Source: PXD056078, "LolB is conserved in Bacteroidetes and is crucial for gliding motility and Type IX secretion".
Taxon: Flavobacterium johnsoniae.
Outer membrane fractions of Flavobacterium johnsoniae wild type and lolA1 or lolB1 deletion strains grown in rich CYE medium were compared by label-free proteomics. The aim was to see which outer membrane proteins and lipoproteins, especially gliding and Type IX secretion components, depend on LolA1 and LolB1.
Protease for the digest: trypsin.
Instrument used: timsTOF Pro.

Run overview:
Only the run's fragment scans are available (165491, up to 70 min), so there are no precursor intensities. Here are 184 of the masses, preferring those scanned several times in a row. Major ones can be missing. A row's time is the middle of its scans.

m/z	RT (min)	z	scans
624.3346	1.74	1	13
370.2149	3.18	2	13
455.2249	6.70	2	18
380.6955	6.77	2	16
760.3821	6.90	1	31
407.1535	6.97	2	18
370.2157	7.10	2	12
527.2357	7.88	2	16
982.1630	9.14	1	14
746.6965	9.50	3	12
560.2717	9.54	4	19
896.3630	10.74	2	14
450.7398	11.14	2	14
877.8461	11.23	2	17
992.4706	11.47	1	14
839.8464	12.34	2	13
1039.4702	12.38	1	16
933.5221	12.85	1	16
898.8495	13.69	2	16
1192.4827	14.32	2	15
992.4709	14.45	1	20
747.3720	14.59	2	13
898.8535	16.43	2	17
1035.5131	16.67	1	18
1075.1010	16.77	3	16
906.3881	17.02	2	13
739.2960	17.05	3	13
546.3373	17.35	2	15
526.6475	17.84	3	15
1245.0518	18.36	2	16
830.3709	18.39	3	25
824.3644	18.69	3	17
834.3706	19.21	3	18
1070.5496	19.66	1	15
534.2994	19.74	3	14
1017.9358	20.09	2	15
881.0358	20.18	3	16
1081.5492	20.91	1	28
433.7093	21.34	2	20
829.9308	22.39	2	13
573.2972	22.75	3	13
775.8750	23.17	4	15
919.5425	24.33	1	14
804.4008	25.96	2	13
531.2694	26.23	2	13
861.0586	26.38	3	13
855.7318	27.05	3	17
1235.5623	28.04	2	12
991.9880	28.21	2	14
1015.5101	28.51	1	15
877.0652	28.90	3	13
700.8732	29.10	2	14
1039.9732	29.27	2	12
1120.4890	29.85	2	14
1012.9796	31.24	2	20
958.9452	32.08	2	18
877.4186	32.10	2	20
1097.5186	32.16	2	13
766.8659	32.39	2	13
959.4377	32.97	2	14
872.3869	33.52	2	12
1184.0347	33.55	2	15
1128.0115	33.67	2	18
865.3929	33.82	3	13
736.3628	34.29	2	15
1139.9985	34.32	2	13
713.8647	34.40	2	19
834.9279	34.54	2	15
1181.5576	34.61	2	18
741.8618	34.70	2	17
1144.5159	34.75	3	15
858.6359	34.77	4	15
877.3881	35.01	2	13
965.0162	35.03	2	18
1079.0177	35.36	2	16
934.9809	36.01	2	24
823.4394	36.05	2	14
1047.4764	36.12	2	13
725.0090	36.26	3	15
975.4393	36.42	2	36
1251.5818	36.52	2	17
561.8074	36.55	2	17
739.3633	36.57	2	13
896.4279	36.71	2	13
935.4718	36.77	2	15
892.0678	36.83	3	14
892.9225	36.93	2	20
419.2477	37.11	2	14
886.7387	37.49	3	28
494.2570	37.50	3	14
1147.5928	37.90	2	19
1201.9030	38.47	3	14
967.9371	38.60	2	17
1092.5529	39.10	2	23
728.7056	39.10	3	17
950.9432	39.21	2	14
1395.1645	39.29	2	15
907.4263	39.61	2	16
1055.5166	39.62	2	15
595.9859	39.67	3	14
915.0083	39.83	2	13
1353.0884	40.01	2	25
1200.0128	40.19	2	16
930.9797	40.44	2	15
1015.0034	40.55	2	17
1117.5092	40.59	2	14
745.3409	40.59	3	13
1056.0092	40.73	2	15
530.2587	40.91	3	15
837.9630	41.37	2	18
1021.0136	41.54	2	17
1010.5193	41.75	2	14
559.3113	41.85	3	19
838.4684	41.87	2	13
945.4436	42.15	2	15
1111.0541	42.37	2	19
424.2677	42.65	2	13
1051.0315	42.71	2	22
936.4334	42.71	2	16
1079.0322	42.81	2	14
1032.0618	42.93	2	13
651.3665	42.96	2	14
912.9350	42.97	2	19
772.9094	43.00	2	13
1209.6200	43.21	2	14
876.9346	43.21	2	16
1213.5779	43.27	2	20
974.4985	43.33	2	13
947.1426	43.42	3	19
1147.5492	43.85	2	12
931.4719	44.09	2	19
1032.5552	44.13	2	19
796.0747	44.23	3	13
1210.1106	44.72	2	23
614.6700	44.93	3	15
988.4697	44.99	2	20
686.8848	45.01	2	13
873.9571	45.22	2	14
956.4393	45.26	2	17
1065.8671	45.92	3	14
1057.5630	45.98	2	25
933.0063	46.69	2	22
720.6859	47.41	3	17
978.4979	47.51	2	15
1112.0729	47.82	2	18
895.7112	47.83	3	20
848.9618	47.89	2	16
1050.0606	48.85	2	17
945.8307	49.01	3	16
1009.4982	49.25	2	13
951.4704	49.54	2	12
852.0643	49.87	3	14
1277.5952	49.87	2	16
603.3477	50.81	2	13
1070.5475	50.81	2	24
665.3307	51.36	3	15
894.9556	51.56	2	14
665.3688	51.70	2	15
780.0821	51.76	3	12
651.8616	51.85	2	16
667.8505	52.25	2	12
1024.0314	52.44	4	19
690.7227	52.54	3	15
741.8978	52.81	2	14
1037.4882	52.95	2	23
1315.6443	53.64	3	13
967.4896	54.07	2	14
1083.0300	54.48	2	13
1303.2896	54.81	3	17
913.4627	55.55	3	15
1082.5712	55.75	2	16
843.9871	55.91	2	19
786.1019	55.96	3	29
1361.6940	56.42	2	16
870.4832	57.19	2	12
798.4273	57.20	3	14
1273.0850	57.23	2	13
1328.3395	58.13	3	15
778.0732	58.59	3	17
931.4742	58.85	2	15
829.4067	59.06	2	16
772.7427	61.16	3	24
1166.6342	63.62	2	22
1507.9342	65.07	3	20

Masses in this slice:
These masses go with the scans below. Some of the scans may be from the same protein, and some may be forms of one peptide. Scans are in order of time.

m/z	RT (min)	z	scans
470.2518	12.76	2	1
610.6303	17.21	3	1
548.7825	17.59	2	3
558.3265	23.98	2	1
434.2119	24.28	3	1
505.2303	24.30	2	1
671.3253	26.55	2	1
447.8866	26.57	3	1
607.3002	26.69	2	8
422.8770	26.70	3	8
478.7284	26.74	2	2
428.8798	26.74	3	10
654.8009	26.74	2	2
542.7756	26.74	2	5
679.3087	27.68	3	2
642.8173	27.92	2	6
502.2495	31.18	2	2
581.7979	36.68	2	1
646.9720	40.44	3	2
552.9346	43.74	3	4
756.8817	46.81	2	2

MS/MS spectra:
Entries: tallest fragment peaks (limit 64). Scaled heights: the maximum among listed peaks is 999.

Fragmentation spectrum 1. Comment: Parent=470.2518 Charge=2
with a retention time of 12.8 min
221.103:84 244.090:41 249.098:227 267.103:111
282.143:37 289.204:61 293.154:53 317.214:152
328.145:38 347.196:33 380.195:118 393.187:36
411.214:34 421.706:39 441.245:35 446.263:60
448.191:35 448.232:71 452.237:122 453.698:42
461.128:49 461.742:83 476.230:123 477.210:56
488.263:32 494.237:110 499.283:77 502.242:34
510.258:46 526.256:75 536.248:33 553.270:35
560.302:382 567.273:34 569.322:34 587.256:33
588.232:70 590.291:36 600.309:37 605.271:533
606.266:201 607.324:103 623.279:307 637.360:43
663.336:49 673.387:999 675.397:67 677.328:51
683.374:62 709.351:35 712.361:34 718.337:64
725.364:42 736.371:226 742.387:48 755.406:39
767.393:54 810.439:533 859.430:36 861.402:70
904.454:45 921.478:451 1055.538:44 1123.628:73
Sequence: EHLNELGK
How sure: very strong
Source protein: Ribonuclease 3 (rnc, A0A1M6Q2R7)
Assigned peaks: y3+ = 317.214, y4+ = 446.263, y5+ = 560.302, y6+ = 673.387, y7+ = 810.439, b3+ = 380.195, b4+ = 494.237, b5+ = 623.279, b6+ = 736.371, b2-H2O+ = 249.098, b4-H2O+ = 476.230, b4-NH3+ = 477.210, b5-H2O+ = 605.271, precursor-NH3++ = 461.742

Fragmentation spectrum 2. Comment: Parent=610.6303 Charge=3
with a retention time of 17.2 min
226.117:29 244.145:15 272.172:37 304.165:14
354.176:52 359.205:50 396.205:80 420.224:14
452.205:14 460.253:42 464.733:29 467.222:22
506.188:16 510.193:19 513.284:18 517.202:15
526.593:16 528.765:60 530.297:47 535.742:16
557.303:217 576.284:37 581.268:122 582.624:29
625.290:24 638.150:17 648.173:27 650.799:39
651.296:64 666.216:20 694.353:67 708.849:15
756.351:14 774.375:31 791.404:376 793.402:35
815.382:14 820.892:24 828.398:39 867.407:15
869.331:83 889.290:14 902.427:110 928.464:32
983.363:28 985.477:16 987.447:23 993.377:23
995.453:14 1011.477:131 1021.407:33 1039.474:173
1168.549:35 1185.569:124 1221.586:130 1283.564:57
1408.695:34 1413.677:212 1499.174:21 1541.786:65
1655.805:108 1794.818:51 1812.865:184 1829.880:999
Sequence: SSNKLDEAGHPINYER
How sure: very strong
Source protein: Ribonuclease 3 (rnc, A0A1M6Q2R7)
Assigned peaks: y2+ = 304.165, y3+ = 467.222, y4+ = 581.268, y5+ = 694.353, y6+ = 791.404, y6++ = 396.205, y7+ = 928.464, y7++ = 464.733, y8+ = 985.477, y9++ = 528.765, y10+ = 1185.569, y11++ = 650.799, y12+ = 1413.677, y13+ = 1541.786, y14+ = 1655.805, b5+ = 530.297, b7+ = 774.375, b9+ = 902.427, b10+ = 1039.474, b15++ = 828.398, y10-NH3+ = 1168.549, y11-NH3+ = 1283.564, b7-H2O+ = 756.351, precursor+ = 1829.880

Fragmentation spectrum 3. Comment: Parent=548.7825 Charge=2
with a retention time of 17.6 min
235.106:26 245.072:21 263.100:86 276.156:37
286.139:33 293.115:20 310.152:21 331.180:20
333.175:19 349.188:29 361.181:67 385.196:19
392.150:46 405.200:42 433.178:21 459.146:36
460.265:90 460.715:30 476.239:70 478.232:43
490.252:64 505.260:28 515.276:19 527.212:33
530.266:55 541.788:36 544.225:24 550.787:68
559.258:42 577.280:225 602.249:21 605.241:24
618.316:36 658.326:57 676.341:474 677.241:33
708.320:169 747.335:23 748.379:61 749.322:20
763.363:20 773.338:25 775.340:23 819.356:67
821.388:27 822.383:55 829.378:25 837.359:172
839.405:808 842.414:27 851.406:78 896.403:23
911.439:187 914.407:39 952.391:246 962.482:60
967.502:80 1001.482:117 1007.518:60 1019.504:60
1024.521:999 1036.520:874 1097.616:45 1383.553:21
Sequence: YEKISAEEK
How sure: strong
Source protein: Helix-hairpin-helix domain-containing protein (Fjoh_1931, A5FIK8)
Assigned peaks: y2+ = 276.156, y3+ = 405.200, y4+ = 476.239, y6+ = 676.341, b2+ = 293.115, b7+ = 821.388

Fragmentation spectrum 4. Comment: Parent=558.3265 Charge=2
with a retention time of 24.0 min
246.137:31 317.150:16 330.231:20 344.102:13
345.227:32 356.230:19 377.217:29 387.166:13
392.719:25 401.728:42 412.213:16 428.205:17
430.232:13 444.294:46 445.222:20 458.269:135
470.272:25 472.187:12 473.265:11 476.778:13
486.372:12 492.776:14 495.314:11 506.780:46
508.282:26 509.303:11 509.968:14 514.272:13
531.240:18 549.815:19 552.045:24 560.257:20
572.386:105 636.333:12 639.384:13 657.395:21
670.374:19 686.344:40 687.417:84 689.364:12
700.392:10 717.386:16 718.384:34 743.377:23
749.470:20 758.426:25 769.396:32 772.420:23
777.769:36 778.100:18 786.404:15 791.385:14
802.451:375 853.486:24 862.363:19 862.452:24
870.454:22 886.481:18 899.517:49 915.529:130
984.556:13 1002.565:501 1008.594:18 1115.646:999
Sequence: LSIDDKVVAR
How sure: very strong
Source protein: Ribonuclease 3 (rnc, A0A1M6Q2R7)
Assigned peaks: y3+ = 345.227, y4+ = 444.294, y5+ = 572.386, y6+ = 687.417, y7+ = 802.451, y7++ = 401.728, y8+ = 915.529, y8++ = 458.269, y9+ = 1002.565, y7-H2O++ = 392.719, y9-H2O+ = 984.556, y9-H2O++ = 492.776, b7-H2O++ = 377.217, precursor-NH3++ = 549.815, precursor+ = 1115.646

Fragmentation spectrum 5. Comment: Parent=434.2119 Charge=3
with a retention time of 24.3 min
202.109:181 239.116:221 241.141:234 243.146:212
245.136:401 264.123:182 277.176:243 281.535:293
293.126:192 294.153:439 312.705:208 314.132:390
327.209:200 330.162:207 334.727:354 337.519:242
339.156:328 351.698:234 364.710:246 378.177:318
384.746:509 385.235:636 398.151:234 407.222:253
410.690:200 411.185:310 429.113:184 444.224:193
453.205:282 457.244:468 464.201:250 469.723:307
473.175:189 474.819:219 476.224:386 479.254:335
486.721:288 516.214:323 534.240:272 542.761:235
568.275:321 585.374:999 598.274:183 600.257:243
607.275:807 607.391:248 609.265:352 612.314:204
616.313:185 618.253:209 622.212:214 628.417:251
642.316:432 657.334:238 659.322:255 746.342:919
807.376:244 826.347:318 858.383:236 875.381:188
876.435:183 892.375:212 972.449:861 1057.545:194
Sequence: AEKPESW(+15.99)YFK
How sure: strong
Source protein: Outer membrane protein beta-barrel domain-containing protein (Fjoh_1311, A5FKD0)
Assigned peaks: y3+ = 457.244, y4+ = 659.322, y4++ = 330.162, y5+ = 746.342, y6+ = 875.381, y7+ = 972.449, y7++ = 486.721, b6+ = 642.316, y6-NH3+ = 858.383

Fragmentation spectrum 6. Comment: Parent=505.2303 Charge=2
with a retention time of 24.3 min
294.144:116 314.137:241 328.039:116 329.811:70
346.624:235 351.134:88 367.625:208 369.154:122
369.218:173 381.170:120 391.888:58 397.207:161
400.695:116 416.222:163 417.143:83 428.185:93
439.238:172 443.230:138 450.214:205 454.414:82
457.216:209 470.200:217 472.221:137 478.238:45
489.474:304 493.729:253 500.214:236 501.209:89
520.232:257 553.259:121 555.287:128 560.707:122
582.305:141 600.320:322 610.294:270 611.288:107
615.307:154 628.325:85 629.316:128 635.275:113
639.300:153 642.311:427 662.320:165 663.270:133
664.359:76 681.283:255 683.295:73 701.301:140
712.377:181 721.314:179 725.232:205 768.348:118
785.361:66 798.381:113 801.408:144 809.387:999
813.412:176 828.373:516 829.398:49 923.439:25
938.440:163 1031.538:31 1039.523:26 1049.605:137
Sequence: AEKPESWY
How sure: strong
Source protein: Outer membrane protein beta-barrel domain-containing protein (Fjoh_1311, A5FKD0)
Assigned peaks: y5+ = 681.283, y6+ = 809.387, y7+ = 938.440, b5+ = 555.287, b6+ = 642.311, b7+ = 828.373, y5-H2O+ = 663.270, internal PES = 314.137, internal PESW = 500.214

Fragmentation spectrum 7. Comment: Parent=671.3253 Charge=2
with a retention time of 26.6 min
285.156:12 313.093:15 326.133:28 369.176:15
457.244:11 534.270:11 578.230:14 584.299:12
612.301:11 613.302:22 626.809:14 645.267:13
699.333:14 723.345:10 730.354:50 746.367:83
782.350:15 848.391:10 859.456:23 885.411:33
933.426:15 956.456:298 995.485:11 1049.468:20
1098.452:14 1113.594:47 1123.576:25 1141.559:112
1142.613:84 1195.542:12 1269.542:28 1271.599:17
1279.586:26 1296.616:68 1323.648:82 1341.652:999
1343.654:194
Sequence: AEK(+57.02)PESWYFK
How sure: moderate
Source protein: Outer membrane protein beta-barrel domain-containing protein (Fjoh_1311, A5FKD0), if the peptide is right
Assigned peaks: y3+ = 457.244, y5+ = 730.354, y7+ = 956.456, y8+ = 1141.559, b5+ = 612.301, b6+ = 699.333, b7+ = 885.411, b9+ = 1195.542, y8-H2O+ = 1123.576, y9-H2O++ = 626.809, b3-NH3+ = 369.176, precursor+ = 1341.652

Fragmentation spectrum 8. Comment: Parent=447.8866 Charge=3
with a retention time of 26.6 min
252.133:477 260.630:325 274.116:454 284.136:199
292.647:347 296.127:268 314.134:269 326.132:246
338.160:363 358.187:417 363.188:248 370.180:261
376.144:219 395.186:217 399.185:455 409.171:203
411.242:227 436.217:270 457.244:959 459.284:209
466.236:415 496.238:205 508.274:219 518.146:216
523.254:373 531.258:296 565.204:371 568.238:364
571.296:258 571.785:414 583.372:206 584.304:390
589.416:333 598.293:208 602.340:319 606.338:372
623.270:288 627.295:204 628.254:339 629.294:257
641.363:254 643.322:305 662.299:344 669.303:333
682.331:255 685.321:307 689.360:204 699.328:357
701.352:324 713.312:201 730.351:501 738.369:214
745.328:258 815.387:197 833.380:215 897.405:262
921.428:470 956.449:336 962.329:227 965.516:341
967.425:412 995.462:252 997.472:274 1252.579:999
Sequence: AEK(+57.02)PESWYFK
How sure: moderate
Source protein: Outer membrane protein beta-barrel domain-containing protein (Fjoh_1311, A5FKD0), if the peptide is right
Assigned peaks: y3+ = 457.244, y4+ = 643.322, y5+ = 730.351, y7+ = 956.449, b6+ = 699.328, y9-NH3++ = 627.295, internal PES = 314.134

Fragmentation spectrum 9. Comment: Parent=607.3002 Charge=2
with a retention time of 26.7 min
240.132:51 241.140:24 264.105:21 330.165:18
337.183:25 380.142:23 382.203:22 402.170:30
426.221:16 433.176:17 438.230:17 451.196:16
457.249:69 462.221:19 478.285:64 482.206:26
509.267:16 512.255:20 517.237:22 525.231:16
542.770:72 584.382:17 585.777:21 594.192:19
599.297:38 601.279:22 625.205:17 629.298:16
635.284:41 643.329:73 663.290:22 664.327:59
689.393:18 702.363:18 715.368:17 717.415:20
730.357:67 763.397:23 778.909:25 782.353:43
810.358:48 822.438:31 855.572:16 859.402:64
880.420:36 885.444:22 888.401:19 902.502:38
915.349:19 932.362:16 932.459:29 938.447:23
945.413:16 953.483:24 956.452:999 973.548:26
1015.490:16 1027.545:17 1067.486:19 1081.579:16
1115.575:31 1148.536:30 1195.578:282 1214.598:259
Sequence: EKPESWYFK
How sure: very strong
Source protein: Outer membrane protein beta-barrel domain-containing protein (Fjoh_1311, A5FKD0)
Assigned peaks: y3+ = 457.249, y4+ = 643.329, y5+ = 730.357, y6+ = 859.402, y7+ = 956.452, b8+ = 1067.486, y7-H2O+ = 938.447, b2-H2O+ = 240.132, b3-H2O+ = 337.183

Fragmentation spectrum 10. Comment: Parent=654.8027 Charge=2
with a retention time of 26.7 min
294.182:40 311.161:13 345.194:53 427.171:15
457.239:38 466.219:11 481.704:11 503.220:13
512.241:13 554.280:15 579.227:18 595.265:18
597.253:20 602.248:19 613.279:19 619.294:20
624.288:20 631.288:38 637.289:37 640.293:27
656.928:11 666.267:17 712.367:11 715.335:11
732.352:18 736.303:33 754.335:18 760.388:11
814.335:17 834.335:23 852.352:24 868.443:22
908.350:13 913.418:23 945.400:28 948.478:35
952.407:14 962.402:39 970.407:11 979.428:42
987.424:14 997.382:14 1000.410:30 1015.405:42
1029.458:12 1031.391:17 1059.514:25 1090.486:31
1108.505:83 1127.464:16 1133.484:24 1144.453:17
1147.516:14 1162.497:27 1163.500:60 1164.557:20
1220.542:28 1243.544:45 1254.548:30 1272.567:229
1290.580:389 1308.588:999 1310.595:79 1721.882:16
Sequence: AEKPESWYFK plus an aluminium ion in place of three protons (+23.958 Da), site not determined
How sure: weak
Source protein: Outer membrane protein beta-barrel domain-containing protein (Fjoh_1311, A5FKD0), if the peptide is right
Assigned peaks: y2+ = 294.182, y3+ = 457.239, y8+ = 1108.505, b5+ = 579.227, b6+ = 666.267, b7+ = 852.352, b8+ = 1015.405, b9+ = 1162.497, y7-H2O+ = 962.402, y7-H2O++ = 481.704, y8-H2O+ = 1090.486, y9-NH3+ = 1220.542, b7-H2O+ = 834.335, b8-H2O+ = 997.382, b9-H2O+ = 1144.453, precursor+ = 1308.588

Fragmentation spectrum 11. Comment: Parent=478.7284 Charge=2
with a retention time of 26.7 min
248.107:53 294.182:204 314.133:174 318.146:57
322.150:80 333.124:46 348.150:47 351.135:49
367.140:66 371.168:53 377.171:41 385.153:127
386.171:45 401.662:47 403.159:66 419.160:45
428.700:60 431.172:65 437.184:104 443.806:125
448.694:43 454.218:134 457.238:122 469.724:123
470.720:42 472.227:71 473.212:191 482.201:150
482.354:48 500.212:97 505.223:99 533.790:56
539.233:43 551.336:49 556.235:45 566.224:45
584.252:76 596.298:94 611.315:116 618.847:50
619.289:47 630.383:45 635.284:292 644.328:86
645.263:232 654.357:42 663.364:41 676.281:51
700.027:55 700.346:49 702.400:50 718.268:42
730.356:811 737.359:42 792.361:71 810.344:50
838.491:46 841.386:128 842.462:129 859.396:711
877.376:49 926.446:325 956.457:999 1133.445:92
Against scan 9, this peptide measures about 257.14 Da lighter. Shared peaks include scan 9's y3+, y5+ and y6+. Shifted by that mass: that scan's b8+ to 810.344 (b6+ here).
Sequence: PESWYFK
How sure: very strong
Source protein: Outer membrane protein beta-barrel domain-containing protein (Fjoh_1311, A5FKD0)
Assigned peaks: y2+ = 294.182, y3+ = 457.238, y5+ = 730.356, y6+ = 859.396, b3+ = 314.133, b4+ = 500.212, b6+ = 810.344, y6-H2O+ = 841.386, b4-H2O+ = 482.201, b5-H2O+ = 645.263, precursor-H2O++ = 469.724, internal ESW = 403.159, internal SWY = 437.184, internal ESWY = 566.224, internal SWYF = 584.252

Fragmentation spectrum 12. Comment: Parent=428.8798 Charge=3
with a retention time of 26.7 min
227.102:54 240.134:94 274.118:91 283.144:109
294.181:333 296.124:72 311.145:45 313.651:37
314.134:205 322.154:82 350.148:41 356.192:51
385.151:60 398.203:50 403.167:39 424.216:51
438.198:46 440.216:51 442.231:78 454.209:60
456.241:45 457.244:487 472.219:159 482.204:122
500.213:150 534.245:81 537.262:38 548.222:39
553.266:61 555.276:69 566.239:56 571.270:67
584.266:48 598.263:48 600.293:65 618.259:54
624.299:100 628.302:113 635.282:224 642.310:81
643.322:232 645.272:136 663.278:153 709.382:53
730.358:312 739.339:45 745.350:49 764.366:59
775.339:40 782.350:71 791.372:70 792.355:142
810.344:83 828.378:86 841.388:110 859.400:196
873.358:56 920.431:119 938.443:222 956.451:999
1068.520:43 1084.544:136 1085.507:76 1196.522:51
Compared with scan 5, this peptide measures about 16.00 Da lighter. Shared peaks include scan 5's b6+ and y3+. Moved by the same mass: that scan's y4+ to 643.322, y5+ to 730.358, y6+ to 859.400, y7+ to 956.451.
Sequence: AEKPESWYFK
How sure: very strong
Source protein: Outer membrane protein beta-barrel domain-containing protein (Fjoh_1311, A5FKD0)
Assigned peaks: y2+ = 294.181, y3+ = 457.244, y4+ = 643.322, y5+ = 730.358, y6+ = 859.400, y7+ = 956.451, y8+ = 1084.544, b5+ = 555.276, b6+ = 642.310, y3-NH3+ = 440.216, y4-NH3++ = 313.651, y6-H2O+ = 841.388, y7-H2O+ = 938.443, b5-H2O+ = 537.262, b6-H2O+ = 624.299, internal PE = 227.102, internal SW = 274.118, internal PES-H2O = 296.124, internal PES = 314.134, internal WY-CO = 322.154, internal WY = 350.148, internal KPES = 442.231, internal PESW = 500.213, internal PESWY = 663.278, internal PESWYF = 810.344

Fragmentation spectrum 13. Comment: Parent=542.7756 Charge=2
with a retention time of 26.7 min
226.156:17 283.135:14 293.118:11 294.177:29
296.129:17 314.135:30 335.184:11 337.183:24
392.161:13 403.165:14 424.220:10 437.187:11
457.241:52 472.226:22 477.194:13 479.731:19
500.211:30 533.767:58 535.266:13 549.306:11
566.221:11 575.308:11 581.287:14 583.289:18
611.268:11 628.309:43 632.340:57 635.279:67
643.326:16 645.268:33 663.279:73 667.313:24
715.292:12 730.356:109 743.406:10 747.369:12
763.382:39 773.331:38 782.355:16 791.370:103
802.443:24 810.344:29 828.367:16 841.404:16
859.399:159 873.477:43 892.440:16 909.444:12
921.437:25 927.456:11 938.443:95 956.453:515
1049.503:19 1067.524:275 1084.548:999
Relative to scan 11, the neutral mass is about 128.09 Da heavier. The peaks in common include that scan's y2+, y3+, y5+ and y6+. Moved by the same mass: scan 11's b4+ to 628.309 (b5+ here), b6+ to 938.443 (b7+ here).
Sequence: KPESWYFK
How sure: very strong
Source protein: Outer membrane protein beta-barrel domain-containing protein (Fjoh_1311, A5FKD0)
Assigned peaks: y2+ = 294.177, y3+ = 457.241, y4+ = 643.326, y5+ = 730.356, y6+ = 859.399, y7+ = 956.453, b2+ = 226.156, b5+ = 628.309, b6+ = 791.370, b7+ = 938.443, b3-H2O+ = 337.183, b4-H2O+ = 424.220, a6+ = 763.382, precursor-H2O++ = 533.767, precursor+ = 1084.548, internal PES = 314.135, internal PESW = 500.211, internal ESWY = 566.221, internal PESWY = 663.279, internal PESWYF = 810.344

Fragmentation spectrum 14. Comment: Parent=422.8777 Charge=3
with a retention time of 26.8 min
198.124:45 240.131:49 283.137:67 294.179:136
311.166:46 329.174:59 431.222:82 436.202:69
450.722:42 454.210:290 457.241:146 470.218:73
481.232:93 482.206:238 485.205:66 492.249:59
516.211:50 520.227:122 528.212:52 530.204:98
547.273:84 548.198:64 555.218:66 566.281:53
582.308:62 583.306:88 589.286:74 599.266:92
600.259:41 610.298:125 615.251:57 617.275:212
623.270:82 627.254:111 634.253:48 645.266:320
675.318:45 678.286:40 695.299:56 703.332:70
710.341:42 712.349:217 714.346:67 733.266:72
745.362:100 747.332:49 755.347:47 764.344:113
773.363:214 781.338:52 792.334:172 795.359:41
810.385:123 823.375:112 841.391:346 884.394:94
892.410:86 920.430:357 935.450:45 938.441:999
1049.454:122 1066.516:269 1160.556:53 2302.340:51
Compared with scan 12, the neutral mass is about 18.01 Da lighter. Recurring here: that scan's y2+ and y3+. Moved by the same mass: scan 12's y5+ to 712.349, y6+ to 841.391, y7+ to 938.441, y8+ to 1066.516.
Sequence: AEKPES(-18.01)WYFK
How sure: moderate
Not ruled out: AEKPE(-18.01)SWYFK (very weak)
Source protein: Outer membrane protein beta-barrel domain-containing protein (Fjoh_1311, A5FKD0)
Assigned peaks (top candidate): y2+ = 294.179, y3+ = 457.241, y5+ = 712.349, y6+ = 841.391, y7+ = 938.441, y8+ = 1066.516, b7+ = 810.385, y6-H2O+ = 823.375, y7-H2O+ = 920.430, y9-H2O++ = 589.286, b3-H2O+ = 311.166, internal PES(-18.01)W = 482.206, internal PES(-18.01)WY = 645.266, internal PES(-18.01)WYF = 792.334

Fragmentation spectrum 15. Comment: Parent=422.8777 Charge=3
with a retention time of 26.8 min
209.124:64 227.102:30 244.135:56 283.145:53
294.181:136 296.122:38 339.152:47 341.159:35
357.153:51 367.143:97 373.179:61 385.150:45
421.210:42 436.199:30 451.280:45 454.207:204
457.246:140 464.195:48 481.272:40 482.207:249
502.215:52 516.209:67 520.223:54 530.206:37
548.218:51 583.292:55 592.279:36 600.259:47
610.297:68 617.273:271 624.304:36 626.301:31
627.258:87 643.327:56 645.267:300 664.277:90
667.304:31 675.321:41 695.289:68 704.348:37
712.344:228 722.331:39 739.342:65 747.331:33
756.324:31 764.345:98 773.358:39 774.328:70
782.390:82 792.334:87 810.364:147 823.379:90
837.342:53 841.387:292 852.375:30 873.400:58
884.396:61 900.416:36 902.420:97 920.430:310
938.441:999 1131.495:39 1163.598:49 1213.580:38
Against scan 12, this peptide measures about 18.01 Da lighter. Recurring here: scan 12's y2+, y3+ and y4+. Shifted by that mass: that scan's b6+ to 624.304, y5+ to 712.344, y6+ to 841.387, y7+ to 938.441.
Sequence: AEKPES(-18.01)WYFK
How sure: strong
Source protein: Outer membrane protein beta-barrel domain-containing protein (Fjoh_1311, A5FKD0)
Assigned peaks: y2+ = 294.181, y3+ = 457.246, y4+ = 643.327, y5+ = 712.344, y6+ = 841.387, y7+ = 938.441, b6+ = 624.304, y4-NH3+ = 626.301, y6-H2O+ = 823.379, y7-H2O+ = 920.430, internal PE = 227.102, internal PES(-18.01) = 296.122, internal ES(-18.01)W-H2O = 367.143, internal ES(-18.01)W = 385.150, internal PES(-18.01)W = 482.207, internal ES(-18.01)WY = 548.218, internal PES(-18.01)WY = 645.267, internal PES(-18.01)WYF = 792.334

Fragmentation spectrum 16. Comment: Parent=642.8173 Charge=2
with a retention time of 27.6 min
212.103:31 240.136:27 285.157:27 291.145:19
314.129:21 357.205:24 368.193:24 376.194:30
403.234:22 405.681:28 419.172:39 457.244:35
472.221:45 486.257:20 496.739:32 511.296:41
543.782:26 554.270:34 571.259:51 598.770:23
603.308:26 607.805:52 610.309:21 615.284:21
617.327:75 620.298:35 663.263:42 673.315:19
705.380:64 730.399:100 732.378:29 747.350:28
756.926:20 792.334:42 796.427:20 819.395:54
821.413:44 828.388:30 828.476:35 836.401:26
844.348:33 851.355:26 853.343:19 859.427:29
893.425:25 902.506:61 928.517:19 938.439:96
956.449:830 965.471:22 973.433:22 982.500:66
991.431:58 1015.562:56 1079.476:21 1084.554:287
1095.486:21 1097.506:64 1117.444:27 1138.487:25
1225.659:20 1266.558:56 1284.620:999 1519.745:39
The same neutral mass as scan 12, at another charge. Shared peaks include that scan's y3+, y7+ and y8+.
Sequence: AEKPESWYFK
How sure: strong
Source protein: Outer membrane protein beta-barrel domain-containing protein (Fjoh_1311, A5FKD0)
Assigned peaks: y3+ = 457.244, y7+ = 956.449, y8+ = 1084.554, b7+ = 828.388, y7-H2O+ = 938.439, b8-H2O+ = 973.433, precursor+ = 1284.620

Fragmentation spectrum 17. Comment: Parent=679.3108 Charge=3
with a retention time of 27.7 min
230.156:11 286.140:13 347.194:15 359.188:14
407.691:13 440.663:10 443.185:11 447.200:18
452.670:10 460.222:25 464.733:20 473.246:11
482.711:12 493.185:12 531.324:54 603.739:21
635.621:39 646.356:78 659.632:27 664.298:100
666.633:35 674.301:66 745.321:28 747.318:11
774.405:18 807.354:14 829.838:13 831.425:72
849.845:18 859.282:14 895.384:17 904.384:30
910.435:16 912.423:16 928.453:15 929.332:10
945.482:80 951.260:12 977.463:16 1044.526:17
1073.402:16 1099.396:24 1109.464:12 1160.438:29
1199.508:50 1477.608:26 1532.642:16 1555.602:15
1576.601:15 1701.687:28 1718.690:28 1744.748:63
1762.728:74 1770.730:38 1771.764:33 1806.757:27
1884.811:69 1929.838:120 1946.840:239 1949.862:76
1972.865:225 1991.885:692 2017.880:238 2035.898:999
Sequence: TKETTEYTVNGQDALATR + a calcium ion in place of two protons (+37.947 Da) (site open)
How sure: weak
Source protein: a variant or close relative of Outer membrane protein beta-barrel domain-containing protein (Fjoh_1311, A5FKD0), if the peptide is right
Assigned peaks: y5+ = 531.324, y6+ = 646.356, y7+ = 774.405, y8+ = 831.425, y9+ = 945.482, y9++ = 473.246, y10+ = 1044.526, y16+ = 1806.757, b3+ = 359.188, y9-NH3+ = 928.453, y9-NH3++ = 464.733, y16-NH3++ = 895.384, precursor+ = 2035.898

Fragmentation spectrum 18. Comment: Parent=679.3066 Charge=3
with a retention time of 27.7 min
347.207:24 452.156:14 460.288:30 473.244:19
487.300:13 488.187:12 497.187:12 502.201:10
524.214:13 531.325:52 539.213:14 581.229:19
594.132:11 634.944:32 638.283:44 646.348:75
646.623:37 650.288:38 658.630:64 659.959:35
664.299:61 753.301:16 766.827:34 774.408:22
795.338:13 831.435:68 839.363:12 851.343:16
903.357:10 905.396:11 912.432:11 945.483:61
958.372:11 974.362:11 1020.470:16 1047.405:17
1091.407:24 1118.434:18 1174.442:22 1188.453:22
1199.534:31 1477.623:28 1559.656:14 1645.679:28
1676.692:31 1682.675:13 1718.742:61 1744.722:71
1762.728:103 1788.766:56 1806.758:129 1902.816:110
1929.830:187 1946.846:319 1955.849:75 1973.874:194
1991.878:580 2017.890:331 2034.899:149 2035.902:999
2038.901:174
Sequence: TKETTEYTVNGQDALATR, carrying a calcium ion in place of two protons (+37.947 Da) at an undetermined site
How sure: weak
Source protein: a variant or close relative of Outer membrane protein beta-barrel domain-containing protein (Fjoh_1311, A5FKD0), if the peptide is right
Assigned peaks: y3+ = 347.207, y4+ = 460.288, y5+ = 531.325, y6+ = 646.348, y7+ = 774.408, y8+ = 831.435, y9+ = 945.483, y9++ = 473.244, y15++ = 839.363, y16+ = 1806.758, b13++ = 753.301, y14-NH3+ = 1559.656, y16-H2O+ = 1788.766, b8-H2O+ = 974.362, b8-NH3++ = 488.187, b10-NH3+ = 1188.453

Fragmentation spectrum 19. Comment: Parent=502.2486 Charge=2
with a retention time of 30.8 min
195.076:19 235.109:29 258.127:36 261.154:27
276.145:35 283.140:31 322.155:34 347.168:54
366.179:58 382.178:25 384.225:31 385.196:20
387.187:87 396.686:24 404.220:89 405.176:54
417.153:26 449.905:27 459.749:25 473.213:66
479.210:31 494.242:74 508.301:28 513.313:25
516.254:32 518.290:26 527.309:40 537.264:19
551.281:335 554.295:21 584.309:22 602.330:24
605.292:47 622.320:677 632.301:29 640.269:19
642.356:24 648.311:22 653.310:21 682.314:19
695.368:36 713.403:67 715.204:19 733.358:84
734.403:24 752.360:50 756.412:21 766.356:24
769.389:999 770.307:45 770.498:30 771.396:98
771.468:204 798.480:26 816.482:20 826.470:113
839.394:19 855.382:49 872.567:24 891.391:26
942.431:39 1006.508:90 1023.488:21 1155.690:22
Sequence: AYFAFQEK
How sure: very strong
Source protein: Ribonuclease 3 (rnc, A0A1M6Q2R7)
Assigned peaks: y3+ = 404.220, y4+ = 551.281, y4++ = 276.145, y5+ = 622.320, y6+ = 769.389, y6++ = 385.196, b2+ = 235.109, b3+ = 382.178, y3-NH3+ = 387.187, y5-NH3+ = 605.292, y6-NH3+ = 752.360, internal FAF = 366.179, internal FQE = 405.176, internal FAFQ = 494.242

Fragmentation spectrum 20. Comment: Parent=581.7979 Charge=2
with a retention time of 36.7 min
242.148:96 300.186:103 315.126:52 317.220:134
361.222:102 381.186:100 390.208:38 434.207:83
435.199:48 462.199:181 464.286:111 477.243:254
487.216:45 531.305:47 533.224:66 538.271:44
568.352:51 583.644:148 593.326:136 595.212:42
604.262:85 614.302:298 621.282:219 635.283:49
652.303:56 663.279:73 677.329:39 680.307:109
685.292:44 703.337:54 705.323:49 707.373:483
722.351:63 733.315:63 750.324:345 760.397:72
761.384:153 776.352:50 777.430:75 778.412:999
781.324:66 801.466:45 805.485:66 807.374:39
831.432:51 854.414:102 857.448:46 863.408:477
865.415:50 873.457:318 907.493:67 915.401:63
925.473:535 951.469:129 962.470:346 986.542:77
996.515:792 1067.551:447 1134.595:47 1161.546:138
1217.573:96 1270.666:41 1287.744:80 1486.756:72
Sequence: SLVIEWC(+57.02)QK
How sure: very strong
Source protein: Ribonuclease 3 (rnc, A0A1M6Q2R7)
Assigned peaks: y3+ = 435.199, y4+ = 621.282, y5+ = 750.324, y6+ = 863.408, y7+ = 962.470, b3+ = 300.186, y4-NH3+ = 604.262

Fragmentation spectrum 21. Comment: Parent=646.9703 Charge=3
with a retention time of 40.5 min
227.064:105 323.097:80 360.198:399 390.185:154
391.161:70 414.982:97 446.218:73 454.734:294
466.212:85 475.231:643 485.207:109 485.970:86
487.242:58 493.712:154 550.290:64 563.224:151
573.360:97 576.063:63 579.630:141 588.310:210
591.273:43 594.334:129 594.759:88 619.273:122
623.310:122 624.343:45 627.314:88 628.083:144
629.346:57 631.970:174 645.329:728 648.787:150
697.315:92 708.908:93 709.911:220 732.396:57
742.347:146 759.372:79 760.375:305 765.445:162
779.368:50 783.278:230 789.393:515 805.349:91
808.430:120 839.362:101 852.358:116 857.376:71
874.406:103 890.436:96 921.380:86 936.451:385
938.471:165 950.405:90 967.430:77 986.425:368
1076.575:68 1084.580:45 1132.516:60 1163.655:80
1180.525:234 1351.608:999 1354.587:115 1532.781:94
Sequence: IFHYDIFEDNGIDGQR
How sure: very strong
Source protein: Ribonuclease 3 (rnc, A0A1M6Q2R7)
Assigned peaks: y3+ = 360.198, y4+ = 475.231, y5+ = 588.310, y6+ = 645.329, y7+ = 759.372, y8+ = 874.406, b6+ = 789.393, b7+ = 936.451, b9+ = 1180.525, b11+ = 1351.608, y6-H2O+ = 627.314, y7-NH3+ = 742.347, y8-NH3+ = 857.376, y9-NH3+ = 986.425, y9-NH3++ = 493.712, y10-H2O+ = 1132.516, internal FHYD = 563.224

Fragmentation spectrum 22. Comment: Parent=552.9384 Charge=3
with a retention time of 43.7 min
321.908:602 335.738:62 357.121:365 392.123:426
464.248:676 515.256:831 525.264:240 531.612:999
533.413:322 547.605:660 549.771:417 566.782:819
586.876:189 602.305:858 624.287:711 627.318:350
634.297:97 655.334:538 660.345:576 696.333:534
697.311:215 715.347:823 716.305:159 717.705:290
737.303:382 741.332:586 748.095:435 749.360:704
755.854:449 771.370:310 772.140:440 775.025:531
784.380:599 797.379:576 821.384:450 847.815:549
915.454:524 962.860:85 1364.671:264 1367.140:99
Sequence: unknown

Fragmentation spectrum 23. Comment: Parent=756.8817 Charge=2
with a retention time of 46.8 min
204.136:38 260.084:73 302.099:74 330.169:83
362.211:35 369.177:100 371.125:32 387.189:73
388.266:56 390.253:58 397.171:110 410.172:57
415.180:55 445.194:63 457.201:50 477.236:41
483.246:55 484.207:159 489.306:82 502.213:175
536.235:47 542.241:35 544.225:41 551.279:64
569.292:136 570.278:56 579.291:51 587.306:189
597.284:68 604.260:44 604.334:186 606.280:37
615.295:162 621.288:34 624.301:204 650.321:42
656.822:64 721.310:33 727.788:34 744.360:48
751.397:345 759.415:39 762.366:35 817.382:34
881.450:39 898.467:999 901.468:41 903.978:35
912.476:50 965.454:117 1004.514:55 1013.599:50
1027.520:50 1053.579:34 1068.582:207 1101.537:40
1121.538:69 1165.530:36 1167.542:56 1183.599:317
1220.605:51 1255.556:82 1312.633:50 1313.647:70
Sequence: SLEDGIFFDTIQK
How sure: very strong
Source protein: Ribonuclease 3 (rnc, A0A1M6Q2R7)
Assigned peaks: y4+ = 489.306, y5+ = 604.334, y6+ = 751.397, y7+ = 898.467, y9+ = 1068.582, y10+ = 1183.599, y11+ = 1312.633, y11++ = 656.822, b3+ = 330.169, b4+ = 445.194, b5+ = 502.213, b6+ = 615.295, b7+ = 762.366, y5-NH3+ = 587.306, y7-NH3+ = 881.450, b5-H2O+ = 484.207, b6-H2O+ = 597.284, b7-H2O+ = 744.360, b11-H2O+ = 1220.605, internal EDG = 302.099, internal FFD = 410.172, internal LEDG = 415.180, internal FDTI = 477.236, y11+ isotope = 1313.647

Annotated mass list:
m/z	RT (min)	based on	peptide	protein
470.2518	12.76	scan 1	EHLNELGK	rnc
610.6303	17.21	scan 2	SSNKLDEAGHPINYER	rnc
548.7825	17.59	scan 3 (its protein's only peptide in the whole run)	YEKISAEEK	Helix-hairpin-helix domain-containing protein (A5FIK8) (rests on one peptide)
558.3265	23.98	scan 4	LSIDDKVVAR	rnc
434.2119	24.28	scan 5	AEKPESW(+15.99)YFK	Outer membrane protein beta-barrel domain-containing protein (A5FKD0)
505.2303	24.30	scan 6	AEKPESWY	Outer membrane protein beta-barrel domain-containing protein (A5FKD0)
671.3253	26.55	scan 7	AEK(+57.02)PESWYFK (uncertain)	Outer membrane protein beta-barrel domain-containing protein (A5FKD0), if the peptide is right
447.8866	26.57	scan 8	AEK(+57.02)PESWYFK (uncertain)	Outer membrane protein beta-barrel domain-containing protein (A5FKD0), if the peptide is right
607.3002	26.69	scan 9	EKPESWYFK	Outer membrane protein beta-barrel domain-containing protein (A5FKD0)
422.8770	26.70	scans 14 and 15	AEKPES(-18.01)WYFK	Outer membrane protein beta-barrel domain-containing protein (A5FKD0)
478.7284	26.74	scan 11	PESWYFK	Outer membrane protein beta-barrel domain-containing protein (A5FKD0)
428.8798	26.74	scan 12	AEKPESWYFK	Outer membrane protein beta-barrel domain-containing protein (A5FKD0)
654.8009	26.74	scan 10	AEKPESWYFK and an aluminium ion in place of three protons (+23.958 Da), position not fixed by the fragments (only a guess)	Outer membrane protein beta-barrel domain-containing protein (A5FKD0), if the peptide is right
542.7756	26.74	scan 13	KPESWYFK	Outer membrane protein beta-barrel domain-containing protein (A5FKD0)
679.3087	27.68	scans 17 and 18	TKETTEYTVNGQDALATR with a calcium ion in place of two protons (+37.947 Da); the site is not settled (only a guess)	a variant or close relative of Outer membrane protein beta-barrel domain-containing protein (A5FKD0), if the peptide is right
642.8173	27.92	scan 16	AEKPESWYFK	Outer membrane protein beta-barrel domain-containing protein (A5FKD0)
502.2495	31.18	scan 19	AYFAFQEK	rnc
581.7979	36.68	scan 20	SLVIEWC(+57.02)QK	rnc
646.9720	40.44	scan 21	IFHYDIFEDNGIDGQR	rnc
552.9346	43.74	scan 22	unknown	-
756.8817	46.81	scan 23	SLEDGIFFDTIQK	rnc

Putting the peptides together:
- Scans 1, 2, 4, 19, 20, 21 and 23: 7 peptides of Ribonuclease 3 (rnc, A0A1M6Q2R7). These scans cover residues 13-25, 45-60, 100-107, 176-184, 188-203, 209-218 and 235-242 of its 246 residues.
- Scans 5, 6, 9, 11, 12, 13, 14, 15 and 16: 5 peptides of Outer membrane protein beta-barrel domain-containing protein (Fjoh_1311, A5FKD0). These scans cover residues 24-33 of its 308 residues. Scans 7, 8, 10, 17 and 18 may belong here too.